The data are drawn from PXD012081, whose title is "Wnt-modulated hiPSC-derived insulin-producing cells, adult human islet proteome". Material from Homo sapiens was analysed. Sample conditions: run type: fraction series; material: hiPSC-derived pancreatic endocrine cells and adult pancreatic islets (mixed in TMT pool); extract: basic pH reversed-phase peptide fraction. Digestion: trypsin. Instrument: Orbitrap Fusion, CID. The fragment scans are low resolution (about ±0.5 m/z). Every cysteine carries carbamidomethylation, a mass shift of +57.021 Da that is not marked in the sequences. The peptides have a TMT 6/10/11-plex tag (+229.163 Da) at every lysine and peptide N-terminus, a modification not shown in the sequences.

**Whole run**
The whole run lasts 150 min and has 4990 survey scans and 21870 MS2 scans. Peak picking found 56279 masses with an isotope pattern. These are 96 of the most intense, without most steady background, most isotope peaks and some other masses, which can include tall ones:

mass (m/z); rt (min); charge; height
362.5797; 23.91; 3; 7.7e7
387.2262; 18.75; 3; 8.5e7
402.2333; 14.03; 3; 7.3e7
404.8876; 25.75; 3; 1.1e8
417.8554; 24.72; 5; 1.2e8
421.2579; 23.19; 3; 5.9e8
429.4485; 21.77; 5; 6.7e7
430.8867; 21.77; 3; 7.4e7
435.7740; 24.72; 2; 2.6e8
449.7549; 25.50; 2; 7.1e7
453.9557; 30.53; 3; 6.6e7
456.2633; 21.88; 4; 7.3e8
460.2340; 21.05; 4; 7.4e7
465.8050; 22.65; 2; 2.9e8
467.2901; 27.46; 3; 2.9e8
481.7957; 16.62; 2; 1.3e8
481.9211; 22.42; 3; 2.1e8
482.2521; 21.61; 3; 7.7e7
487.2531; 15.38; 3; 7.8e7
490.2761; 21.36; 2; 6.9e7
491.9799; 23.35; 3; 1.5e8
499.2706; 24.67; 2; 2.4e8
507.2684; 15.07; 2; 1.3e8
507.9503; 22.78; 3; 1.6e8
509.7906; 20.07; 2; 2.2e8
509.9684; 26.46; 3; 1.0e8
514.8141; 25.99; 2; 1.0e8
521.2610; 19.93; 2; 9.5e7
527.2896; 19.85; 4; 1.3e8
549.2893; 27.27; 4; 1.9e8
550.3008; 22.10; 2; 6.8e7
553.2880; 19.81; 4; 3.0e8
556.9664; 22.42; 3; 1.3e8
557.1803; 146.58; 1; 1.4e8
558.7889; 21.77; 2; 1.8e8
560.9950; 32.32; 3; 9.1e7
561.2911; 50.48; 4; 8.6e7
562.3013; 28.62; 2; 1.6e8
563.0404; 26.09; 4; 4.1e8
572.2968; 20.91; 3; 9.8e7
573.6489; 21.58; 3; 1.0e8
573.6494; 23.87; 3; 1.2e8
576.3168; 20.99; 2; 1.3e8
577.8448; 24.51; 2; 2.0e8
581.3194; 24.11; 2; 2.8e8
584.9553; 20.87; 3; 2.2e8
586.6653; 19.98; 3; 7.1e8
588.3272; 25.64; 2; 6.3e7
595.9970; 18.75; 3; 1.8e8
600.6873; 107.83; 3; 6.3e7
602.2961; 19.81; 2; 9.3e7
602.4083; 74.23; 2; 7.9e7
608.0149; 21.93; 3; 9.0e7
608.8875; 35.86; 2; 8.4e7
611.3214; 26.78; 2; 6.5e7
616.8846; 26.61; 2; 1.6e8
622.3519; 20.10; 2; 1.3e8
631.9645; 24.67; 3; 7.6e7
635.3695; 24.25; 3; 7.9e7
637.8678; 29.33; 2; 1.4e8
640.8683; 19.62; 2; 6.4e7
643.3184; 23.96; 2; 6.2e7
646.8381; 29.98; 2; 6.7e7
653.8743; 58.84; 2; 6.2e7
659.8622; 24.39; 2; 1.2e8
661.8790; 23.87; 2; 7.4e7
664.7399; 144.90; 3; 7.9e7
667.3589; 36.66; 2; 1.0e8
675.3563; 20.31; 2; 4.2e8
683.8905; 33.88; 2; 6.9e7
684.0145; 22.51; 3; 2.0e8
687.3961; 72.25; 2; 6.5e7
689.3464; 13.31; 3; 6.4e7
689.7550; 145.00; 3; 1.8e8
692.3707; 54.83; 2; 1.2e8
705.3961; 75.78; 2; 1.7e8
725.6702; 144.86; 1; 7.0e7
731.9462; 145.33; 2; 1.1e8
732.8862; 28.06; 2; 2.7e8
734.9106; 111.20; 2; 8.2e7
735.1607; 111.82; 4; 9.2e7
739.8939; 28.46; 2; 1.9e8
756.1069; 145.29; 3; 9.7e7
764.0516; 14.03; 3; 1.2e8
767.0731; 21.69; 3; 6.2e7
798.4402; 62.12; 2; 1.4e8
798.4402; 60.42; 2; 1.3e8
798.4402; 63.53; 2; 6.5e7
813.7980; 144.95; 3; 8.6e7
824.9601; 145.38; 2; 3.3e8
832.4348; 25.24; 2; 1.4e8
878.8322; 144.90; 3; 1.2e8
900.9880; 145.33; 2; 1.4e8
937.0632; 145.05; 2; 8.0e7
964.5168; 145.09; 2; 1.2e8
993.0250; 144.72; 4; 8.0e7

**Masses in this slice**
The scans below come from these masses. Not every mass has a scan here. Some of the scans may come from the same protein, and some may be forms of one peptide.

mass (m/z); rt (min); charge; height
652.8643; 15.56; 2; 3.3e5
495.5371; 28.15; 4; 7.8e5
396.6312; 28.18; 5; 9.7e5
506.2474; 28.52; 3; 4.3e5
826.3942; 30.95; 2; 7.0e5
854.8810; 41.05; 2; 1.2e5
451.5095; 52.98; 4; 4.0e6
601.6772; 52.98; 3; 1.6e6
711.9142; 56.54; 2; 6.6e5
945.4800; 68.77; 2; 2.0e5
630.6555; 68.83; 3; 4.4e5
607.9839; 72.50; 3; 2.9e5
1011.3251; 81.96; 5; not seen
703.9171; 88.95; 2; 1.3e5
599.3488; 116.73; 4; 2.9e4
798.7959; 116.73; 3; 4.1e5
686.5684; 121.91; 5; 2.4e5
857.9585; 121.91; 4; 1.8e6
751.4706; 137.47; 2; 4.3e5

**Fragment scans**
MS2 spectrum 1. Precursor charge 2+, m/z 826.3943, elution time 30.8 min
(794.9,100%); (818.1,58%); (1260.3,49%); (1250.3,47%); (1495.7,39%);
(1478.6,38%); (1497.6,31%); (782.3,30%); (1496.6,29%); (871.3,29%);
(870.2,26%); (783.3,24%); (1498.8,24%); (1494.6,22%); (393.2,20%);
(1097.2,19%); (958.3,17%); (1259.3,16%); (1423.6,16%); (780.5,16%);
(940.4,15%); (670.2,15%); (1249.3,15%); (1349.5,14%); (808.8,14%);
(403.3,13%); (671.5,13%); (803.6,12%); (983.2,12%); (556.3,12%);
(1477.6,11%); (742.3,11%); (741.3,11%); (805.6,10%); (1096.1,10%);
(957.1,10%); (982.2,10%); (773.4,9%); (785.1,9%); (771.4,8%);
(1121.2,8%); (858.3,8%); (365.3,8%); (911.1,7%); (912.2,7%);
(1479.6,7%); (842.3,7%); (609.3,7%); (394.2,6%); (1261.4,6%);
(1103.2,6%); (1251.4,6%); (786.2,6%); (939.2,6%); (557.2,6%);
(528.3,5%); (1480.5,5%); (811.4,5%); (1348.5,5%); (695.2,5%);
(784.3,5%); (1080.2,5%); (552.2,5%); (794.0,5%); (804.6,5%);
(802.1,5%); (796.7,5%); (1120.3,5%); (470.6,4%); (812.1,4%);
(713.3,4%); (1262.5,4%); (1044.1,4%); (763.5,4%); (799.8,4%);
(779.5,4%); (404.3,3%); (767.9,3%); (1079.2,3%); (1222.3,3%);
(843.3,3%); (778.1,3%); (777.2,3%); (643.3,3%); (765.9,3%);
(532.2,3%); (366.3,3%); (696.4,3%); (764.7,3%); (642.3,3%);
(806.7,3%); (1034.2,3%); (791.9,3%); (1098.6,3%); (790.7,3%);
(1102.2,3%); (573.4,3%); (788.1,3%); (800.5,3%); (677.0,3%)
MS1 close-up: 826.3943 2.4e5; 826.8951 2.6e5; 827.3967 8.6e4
Plausible peptides:
1. YYNAESYEVER	very strong
From: ATP-binding cassette sub-family B member 6 (ABCB6, Q9NP58)
What each peak is: 818.1: precursor-NH3++, 782.3: y6+, 870.2: b5+, 393.2: b1+, 1259.3: y10+, 940.4: b6-NH3+, 670.2: b3+, 1249.3: b8+, 403.3: y3+, 556.3: b2+, 1477.6: b10+, 741.3: b4+, 1096.1: y9+, 957.1: b6+, 982.2: y8+, 911.1: y7+, 842.3: a5+, 394.2: b1+ iso1, 557.2: b2+ iso1, 1348.5: b9+, 695.2: y5+, 1120.3: b7+, 713.3: a4+, 404.3: y3+ iso1, 532.2: y4+, 642.3: a3+

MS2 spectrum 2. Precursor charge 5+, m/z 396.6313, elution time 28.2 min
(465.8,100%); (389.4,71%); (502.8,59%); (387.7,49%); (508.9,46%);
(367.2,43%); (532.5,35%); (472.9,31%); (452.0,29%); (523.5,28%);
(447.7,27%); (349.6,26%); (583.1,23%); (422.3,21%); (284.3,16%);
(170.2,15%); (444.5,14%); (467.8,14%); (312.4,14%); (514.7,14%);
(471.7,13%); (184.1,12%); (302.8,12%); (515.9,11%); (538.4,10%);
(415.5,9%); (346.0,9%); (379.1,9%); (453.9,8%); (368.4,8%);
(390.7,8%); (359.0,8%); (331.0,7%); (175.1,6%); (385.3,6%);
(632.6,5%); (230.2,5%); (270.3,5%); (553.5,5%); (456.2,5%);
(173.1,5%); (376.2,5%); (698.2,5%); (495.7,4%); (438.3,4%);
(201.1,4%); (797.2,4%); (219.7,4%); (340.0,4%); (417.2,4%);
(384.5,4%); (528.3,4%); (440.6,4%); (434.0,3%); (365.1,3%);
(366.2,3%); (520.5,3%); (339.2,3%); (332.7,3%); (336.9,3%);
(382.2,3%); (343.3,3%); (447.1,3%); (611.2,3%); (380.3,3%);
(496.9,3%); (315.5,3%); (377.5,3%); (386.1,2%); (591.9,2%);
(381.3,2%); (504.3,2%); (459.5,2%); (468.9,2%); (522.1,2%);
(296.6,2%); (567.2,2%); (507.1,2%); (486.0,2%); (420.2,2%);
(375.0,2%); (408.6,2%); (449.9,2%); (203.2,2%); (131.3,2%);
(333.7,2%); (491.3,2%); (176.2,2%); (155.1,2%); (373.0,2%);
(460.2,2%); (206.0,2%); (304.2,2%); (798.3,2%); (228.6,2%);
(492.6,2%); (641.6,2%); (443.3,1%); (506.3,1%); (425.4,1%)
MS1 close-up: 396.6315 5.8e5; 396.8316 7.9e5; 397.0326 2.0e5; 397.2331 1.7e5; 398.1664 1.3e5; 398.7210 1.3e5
Plausible peptides:
1. HAEMVHTGLKLER	very strong
From: Adenylyl cyclase-associated protein 1 (CAP1, Q01518)
What each peak is: 387.7: y4++, 367.2: b1+, 472.9: y6++, 523.5: y7++, 349.6: b4++ or y7+++, 583.1: y8-H2O++, 284.3: b3++, 444.5: y5++, 467.8: b6++, 312.4: b6+++, 471.7: y10+++, 184.1: b1++, 346.0: b7+++, 368.4: b1+ iso1, 175.1: y1+, 438.3: b2+, 417.2: y3+, 339.2: a1+, 567.2: b3+

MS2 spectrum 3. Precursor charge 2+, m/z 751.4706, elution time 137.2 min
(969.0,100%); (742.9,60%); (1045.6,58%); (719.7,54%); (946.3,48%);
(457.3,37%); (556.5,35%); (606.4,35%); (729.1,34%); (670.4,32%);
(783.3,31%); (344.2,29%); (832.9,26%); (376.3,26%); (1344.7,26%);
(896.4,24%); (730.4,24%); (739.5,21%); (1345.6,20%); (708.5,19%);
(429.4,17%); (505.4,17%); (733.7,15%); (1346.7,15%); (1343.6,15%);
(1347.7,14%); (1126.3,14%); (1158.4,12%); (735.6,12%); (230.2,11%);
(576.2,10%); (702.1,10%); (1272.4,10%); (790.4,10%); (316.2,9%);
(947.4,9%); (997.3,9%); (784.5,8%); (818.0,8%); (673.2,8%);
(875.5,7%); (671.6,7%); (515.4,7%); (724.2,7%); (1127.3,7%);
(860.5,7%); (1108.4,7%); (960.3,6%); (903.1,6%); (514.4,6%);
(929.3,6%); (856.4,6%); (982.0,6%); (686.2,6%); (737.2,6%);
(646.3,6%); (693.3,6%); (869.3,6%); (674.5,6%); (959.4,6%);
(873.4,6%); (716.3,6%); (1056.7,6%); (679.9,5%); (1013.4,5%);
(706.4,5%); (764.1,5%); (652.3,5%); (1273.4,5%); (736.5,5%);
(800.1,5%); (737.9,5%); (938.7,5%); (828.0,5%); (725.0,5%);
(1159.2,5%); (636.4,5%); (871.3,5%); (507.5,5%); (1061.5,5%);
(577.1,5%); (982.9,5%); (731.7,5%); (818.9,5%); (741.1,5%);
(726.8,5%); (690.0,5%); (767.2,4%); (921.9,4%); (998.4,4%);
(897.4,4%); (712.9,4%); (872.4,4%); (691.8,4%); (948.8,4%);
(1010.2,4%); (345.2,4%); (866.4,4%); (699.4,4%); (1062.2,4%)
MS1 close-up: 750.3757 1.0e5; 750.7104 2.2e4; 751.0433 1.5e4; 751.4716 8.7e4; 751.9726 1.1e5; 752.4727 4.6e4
Plausible peptides:
1. NIVNLLTEK	very strong
From: ATP-binding cassette sub-family B member 6 (ABCB6, Q9NP58)
What each peak is: 742.9: precursor-H2O++, 1045.6: y7+, 719.7: y4+, 457.3: b2+, 556.5: b3+, 606.4: y3+, 670.4: b4+, 344.2: b1+, 376.3: y1+, 429.4: a2+, 505.4: y2+, 316.2: a1+, 671.6: b4+ iso1, 652.3: b4-H2O+

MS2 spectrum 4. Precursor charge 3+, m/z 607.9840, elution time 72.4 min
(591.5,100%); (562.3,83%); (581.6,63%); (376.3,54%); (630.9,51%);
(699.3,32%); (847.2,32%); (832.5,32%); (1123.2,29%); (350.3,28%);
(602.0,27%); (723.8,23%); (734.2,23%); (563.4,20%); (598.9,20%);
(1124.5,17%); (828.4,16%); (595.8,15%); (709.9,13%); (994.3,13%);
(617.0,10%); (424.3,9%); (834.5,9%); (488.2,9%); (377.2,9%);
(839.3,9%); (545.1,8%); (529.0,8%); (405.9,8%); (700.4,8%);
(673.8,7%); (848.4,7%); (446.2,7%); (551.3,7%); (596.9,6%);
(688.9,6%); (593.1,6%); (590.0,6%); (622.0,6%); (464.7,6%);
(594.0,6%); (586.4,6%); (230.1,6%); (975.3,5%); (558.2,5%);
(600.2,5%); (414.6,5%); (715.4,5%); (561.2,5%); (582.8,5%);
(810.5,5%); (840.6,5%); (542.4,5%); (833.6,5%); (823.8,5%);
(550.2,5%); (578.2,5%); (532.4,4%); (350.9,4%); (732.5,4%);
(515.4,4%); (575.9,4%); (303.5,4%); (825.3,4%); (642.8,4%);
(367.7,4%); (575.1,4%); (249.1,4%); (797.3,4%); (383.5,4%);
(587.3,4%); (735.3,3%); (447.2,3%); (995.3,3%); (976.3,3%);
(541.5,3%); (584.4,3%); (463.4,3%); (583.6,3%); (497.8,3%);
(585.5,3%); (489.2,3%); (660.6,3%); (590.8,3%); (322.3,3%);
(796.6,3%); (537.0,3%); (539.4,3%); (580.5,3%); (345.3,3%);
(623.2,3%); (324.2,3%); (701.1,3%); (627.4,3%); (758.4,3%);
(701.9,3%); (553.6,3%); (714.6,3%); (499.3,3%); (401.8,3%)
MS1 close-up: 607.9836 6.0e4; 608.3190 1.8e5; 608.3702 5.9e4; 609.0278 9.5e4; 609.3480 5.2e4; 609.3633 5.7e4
Plausible peptides:
1. SECQLFEHWK	very strong
From: ATP-binding cassette sub-family C member 8 (ABCC8, Q09428)
What each peak is: 562.3: y2+ or b7++, 376.3: y1+, 630.9: b8++, 699.3: y3+, 847.2: b5+, 1123.2: b7+, 350.3: y3++, 602.0: precursor-H2O+++, 723.8: b9++, 734.2: b4+, 828.4: y4+, 994.3: b6+, 424.3: b5++, 488.2: y5++, 377.2: y1+ iso1, 700.4: y3+ iso1, 848.4: b5+ iso1, 446.2: b2+, 735.3: b4+ iso1, 995.3: b6+ iso1

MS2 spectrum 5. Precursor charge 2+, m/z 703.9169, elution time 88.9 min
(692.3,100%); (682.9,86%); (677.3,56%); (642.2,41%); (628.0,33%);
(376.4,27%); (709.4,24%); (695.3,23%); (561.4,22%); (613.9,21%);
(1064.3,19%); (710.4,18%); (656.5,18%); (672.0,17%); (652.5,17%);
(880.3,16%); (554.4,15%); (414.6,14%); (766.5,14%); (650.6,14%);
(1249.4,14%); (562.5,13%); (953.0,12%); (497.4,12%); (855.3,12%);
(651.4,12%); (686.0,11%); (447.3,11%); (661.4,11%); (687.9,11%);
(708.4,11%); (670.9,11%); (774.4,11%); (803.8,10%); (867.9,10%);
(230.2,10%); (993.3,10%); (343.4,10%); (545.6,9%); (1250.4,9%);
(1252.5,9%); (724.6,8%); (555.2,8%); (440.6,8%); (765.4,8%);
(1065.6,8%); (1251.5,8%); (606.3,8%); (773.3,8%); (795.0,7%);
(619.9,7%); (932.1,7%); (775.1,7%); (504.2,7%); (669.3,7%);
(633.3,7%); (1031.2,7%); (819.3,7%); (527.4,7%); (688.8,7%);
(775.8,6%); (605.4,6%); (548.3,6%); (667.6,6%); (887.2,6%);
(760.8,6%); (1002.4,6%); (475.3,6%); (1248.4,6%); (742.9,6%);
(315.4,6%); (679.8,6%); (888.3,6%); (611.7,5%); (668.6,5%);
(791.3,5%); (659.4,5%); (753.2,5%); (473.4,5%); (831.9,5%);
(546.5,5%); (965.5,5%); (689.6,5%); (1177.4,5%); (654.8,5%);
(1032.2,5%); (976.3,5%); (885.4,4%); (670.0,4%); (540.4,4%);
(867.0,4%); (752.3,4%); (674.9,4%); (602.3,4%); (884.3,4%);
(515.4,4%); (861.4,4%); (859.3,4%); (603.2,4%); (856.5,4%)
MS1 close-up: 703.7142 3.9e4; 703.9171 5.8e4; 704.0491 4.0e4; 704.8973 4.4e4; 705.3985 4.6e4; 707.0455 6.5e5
Plausible peptides:
1. IALNCMVK	strong
From: Integrator complex subunit 7 (INTS7, Q9NVH2)
What each peak is: 376.4: y1+, 695.3: precursor-H2O++, 414.6: b2+, 766.5: y4+, 497.4: y6++, 343.4: b1+, 606.3: y3+, 527.4: b3+, 475.3: y2+, 315.4: a1+

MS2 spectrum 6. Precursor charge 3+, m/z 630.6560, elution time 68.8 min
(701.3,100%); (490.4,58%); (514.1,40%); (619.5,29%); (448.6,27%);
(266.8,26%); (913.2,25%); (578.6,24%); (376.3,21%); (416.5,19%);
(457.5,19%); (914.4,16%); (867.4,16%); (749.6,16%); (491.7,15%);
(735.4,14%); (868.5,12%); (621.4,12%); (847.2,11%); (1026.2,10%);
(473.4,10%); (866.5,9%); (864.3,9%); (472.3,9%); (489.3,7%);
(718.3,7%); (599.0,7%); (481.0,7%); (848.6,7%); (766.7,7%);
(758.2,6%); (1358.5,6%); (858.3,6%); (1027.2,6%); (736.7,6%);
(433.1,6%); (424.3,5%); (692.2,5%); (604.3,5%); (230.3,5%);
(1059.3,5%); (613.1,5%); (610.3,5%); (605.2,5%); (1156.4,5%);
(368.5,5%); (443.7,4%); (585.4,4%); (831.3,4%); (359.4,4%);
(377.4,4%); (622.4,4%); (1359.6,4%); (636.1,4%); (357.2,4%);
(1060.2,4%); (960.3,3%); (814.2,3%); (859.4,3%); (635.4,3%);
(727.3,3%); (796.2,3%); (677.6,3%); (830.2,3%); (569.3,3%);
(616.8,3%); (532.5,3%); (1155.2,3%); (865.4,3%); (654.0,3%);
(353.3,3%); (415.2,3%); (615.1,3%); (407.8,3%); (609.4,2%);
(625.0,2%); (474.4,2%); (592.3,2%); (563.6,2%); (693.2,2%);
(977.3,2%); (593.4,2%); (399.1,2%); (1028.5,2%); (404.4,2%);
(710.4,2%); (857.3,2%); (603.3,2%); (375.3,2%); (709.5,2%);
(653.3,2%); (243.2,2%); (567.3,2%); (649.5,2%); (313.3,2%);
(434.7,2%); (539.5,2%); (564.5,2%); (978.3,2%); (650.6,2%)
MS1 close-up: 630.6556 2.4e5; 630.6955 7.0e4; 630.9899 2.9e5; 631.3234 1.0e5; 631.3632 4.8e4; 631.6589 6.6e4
Plausible peptides:
1. SSYCSVIENMNK	very strong
From: Ankycorbin (RAI14, Q9P0K7)
What each peak is: 490.4: y2+, 514.1: b7++, 448.6: b6-H2O++ or b6-NH3++, 913.2: b6+, 578.6: b8++, 376.3: y1+, 457.5: b6++, 735.4: y4+, 621.4: y3+, 864.3: y5+, 472.3: y2-H2O+, 489.3: y6++, 377.4: y1+ iso1, 622.4: y3+ iso1, 814.2: b5+, 727.3: b4+, 865.4: y5+ iso1, 404.4: b2+, 567.3: b3+

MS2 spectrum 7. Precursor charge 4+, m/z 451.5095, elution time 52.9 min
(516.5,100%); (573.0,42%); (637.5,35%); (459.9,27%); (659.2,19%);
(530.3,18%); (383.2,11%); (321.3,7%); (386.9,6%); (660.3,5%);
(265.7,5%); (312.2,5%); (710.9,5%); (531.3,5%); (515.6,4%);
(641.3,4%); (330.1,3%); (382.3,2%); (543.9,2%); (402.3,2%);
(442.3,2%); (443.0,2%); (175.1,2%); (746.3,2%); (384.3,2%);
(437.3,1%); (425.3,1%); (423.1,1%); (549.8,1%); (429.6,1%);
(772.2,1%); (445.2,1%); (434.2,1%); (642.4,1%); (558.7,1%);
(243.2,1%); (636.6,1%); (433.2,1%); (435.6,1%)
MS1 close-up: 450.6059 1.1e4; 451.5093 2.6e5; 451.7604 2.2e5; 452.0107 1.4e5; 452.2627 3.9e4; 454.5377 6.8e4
Plausible peptides:
1. TKDDIIEFAHR	very strong
From: Protein disulfide-isomerase TMX3 (TMX3, Q96JJ7)
What each peak is: 516.5: b5++, 573.0: b6++, 637.5: b7++, 459.9: b4++, 659.2: y5+, 530.3: y4+, 383.2: y3+, 321.3: y5-H2O++, 386.9: y6++, 660.3: y5+ iso1, 265.7: y4++, 312.2: y2+, 710.9: b8++, 531.3: y4+ iso1, 641.3: y5-H2O+, 330.1: y5++, 402.3: b3++, 384.3: y3+ iso1, 642.4: y5-H2O+ iso1

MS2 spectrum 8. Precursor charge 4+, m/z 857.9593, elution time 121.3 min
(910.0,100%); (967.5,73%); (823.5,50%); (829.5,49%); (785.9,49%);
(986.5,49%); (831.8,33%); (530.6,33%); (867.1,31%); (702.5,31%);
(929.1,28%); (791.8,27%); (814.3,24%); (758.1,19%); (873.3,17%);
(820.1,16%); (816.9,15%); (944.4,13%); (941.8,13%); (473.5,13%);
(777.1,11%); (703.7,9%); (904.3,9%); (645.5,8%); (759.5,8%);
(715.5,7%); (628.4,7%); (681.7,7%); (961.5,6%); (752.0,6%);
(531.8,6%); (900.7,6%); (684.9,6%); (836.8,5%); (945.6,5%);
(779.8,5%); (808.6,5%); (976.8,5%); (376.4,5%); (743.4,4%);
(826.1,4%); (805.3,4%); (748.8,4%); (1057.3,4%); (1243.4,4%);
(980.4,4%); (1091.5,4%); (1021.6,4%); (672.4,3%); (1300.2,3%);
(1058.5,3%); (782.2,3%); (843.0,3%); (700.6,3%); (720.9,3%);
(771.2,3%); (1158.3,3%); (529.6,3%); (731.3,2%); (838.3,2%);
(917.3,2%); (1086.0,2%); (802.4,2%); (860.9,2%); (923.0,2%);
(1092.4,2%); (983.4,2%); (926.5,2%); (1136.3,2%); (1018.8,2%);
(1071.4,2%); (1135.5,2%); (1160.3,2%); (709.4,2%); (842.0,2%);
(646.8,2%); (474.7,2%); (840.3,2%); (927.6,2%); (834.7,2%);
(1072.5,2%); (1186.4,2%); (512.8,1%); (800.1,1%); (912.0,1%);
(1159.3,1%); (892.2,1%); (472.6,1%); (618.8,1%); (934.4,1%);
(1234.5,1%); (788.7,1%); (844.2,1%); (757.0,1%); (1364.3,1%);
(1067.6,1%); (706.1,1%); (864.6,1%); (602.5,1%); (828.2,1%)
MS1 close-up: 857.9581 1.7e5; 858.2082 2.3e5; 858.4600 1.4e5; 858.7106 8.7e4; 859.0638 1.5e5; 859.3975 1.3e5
Plausible peptides:
1. SLATWENENKIHCTQTLLEGDGPK	very strong
From: Cellular retinoic acid-binding protein 1 (CRABP1, P29762)
What each peak is: 910.0: b19+++, 967.5: b21+++, 829.5: b17+++, 986.5: b22+++, 831.8: y6+, 530.6: y3+, 867.1: b18+++, 702.5: y5+, 929.1: b20+++, 791.8: b16+++, 758.1: b15+++, 873.3: b11++, 816.9: b10++, 941.8: b12++, 473.5: y2+, 645.5: y4+, 531.8: y3+ iso1, 376.4: y1+, 1243.4: b17++, 1021.6: b13++, 843.0: y13++, 529.6: y8++, 474.7: y2+ iso1

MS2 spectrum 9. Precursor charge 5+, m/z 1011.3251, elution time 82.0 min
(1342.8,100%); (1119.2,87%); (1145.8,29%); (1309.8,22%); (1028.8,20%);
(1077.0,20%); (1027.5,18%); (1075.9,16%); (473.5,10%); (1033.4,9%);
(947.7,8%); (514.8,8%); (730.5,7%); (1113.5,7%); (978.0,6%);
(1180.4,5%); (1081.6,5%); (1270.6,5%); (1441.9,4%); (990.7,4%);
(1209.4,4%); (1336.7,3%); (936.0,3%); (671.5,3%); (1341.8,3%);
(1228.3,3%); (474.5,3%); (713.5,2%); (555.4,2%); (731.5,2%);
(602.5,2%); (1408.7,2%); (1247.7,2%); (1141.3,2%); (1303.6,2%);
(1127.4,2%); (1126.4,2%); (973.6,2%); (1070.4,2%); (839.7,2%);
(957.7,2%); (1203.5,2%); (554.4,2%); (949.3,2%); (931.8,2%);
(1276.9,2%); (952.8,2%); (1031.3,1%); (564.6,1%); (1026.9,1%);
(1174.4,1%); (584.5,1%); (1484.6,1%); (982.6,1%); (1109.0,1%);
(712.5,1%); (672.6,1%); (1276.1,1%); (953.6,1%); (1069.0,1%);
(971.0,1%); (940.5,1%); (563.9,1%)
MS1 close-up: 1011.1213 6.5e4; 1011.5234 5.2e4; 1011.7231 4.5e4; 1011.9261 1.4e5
Plausible peptides:
1. YEVSKSENENQEQIEESKEQQEPSSGGSVVPTVQEPK as its M+2 isotope	strong
From: Protein disulfide-isomerase TMX3 (TMX3, Q96JJ7)
What each peak is: 1027.5: y7+, 1075.9: b21+++, 473.5: y2+, 514.8: y7++, 730.5: y4+, 474.5: y2+ iso1, 713.5: y4-NH3+, 731.5: y4+ iso1, 602.5: y3+

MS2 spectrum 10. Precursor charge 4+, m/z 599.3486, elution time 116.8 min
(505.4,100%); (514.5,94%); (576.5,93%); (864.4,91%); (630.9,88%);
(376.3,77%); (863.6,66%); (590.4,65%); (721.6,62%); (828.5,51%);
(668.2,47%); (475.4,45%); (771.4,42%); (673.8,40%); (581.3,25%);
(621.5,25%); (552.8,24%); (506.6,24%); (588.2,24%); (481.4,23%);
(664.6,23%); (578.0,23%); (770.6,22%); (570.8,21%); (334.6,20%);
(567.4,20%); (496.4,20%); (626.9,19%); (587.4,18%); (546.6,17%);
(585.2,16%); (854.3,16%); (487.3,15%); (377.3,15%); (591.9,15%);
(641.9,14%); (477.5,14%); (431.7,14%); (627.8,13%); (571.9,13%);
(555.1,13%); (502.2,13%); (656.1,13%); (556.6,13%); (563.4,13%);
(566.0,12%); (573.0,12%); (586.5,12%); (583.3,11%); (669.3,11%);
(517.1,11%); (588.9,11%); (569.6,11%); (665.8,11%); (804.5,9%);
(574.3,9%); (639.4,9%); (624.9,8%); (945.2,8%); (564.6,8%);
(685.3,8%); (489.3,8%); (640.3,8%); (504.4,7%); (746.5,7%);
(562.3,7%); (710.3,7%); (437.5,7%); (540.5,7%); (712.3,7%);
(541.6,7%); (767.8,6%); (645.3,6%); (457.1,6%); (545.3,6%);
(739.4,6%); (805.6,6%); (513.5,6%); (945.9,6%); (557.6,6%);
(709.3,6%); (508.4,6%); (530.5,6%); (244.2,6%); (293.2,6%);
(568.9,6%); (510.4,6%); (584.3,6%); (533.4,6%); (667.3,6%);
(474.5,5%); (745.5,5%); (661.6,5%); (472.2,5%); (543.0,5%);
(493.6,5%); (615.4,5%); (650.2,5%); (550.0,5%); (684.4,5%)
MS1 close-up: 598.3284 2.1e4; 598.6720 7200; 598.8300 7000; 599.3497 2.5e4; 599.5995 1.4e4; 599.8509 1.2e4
Plausible peptides:
1. VLPDKETSLVDAYEK	very strong
From: Dihydropyrimidinase-related protein 5 (DPYSL5, Q9BPU6)
What each peak is: 505.4: y2+, 864.4: b12++, 376.3: y1+, 721.6: b9++, 828.5: b11++, 668.2: y3+, 771.4: b10++, 621.5: b7++, 506.6: y2+ iso1, 854.3: y5+, 487.3: y2-H2O+, 377.3: y1+ iso1, 669.3: y3+ iso1, 739.4: y4+

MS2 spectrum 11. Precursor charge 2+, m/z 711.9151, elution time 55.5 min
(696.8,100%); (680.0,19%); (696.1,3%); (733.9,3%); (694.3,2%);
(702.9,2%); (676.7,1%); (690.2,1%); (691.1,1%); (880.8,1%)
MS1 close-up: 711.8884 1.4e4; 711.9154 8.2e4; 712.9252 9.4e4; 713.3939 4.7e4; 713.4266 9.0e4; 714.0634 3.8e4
Plausible peptides:
1. IALNCM[Oxidation]VK	weak
From: Integrator complex subunit 7 (INTS7, Q9NVH2), if the peptide is right
What each peak is: 702.9: precursor-H2O++

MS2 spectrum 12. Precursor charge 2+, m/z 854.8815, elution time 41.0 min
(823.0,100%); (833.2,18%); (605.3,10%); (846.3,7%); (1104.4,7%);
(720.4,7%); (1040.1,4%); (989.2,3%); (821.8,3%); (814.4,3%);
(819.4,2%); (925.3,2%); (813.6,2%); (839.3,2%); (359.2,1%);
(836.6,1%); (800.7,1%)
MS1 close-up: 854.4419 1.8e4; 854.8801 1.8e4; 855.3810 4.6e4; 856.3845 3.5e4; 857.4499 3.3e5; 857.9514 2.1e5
Plausible peptides:
1. EMN[Deamidated]DAAM[Oxidation]FYTNR	weak
From: Adenylyl cyclase-associated protein 1 (CAP1, Q01518), if the peptide is right
What each peak is: 605.3: b3+, 1104.4: y9+, 720.4: b4+, 989.2: y8+, 359.2: b1+

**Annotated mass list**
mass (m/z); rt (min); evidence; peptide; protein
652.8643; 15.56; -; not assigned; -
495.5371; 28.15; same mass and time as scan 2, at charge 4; HAEMVHTGLKLER; CAP1
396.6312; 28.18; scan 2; HAEMVHTGLKLER; CAP1
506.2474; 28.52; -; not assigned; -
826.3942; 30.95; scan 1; YYNAESYEVER; ABCB6
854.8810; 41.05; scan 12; EMN[Deamidated]DAAM[Oxidation]FYTNR (uncertain); CAP1, if the peptide is right
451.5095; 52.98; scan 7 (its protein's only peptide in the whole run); TKDDIIEFAHR; TMX3 (rests on one peptide)
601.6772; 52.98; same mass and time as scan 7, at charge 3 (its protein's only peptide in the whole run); TKDDIIEFAHR; TMX3 (rests on one peptide)
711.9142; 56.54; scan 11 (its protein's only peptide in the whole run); IALNCM[Oxidation]VK (uncertain); INTS7, if the peptide is right (rests on one peptide)
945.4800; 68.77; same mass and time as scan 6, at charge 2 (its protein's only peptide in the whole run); SSYCSVIENMNK; RAI14 (rests on one peptide)
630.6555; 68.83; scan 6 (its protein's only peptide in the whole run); SSYCSVIENMNK; RAI14 (rests on one peptide)
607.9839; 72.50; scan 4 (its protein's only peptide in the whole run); SECQLFEHWK; ABCC8 (rests on one peptide)
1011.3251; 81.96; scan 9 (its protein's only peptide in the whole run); YEVSKSENENQEQIEESKEQQEPSSGGSVVPTVQEPK as its M+2 isotope; TMX3 (rests on one peptide)
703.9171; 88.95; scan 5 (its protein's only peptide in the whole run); IALNCMVK; INTS7 (rests on one peptide)
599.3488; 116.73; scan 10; VLPDKETSLVDAYEK; DPYSL5
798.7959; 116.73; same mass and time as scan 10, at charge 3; VLPDKETSLVDAYEK; DPYSL5
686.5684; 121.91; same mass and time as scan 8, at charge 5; SLATWENENKIHCTQTLLEGDGPK; CRABP1
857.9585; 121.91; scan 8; SLATWENENKIHCTQTLLEGDGPK; CRABP1
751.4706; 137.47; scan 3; NIVNLLTEK; ABCB6

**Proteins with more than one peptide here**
- Scans 1 and 3: 2 peptides of ATP-binding cassette sub-family B member 6 (ABCB6, Q9NP58). These scans cover residues 288-296 and 465-475 of its 842 residues.
- Scans 7 and 9: 2 peptides of Protein disulfide-isomerase TMX3 (TMX3, Q96JJ7). These scans cover residues 118-128 and 410-446 of its 454 residues.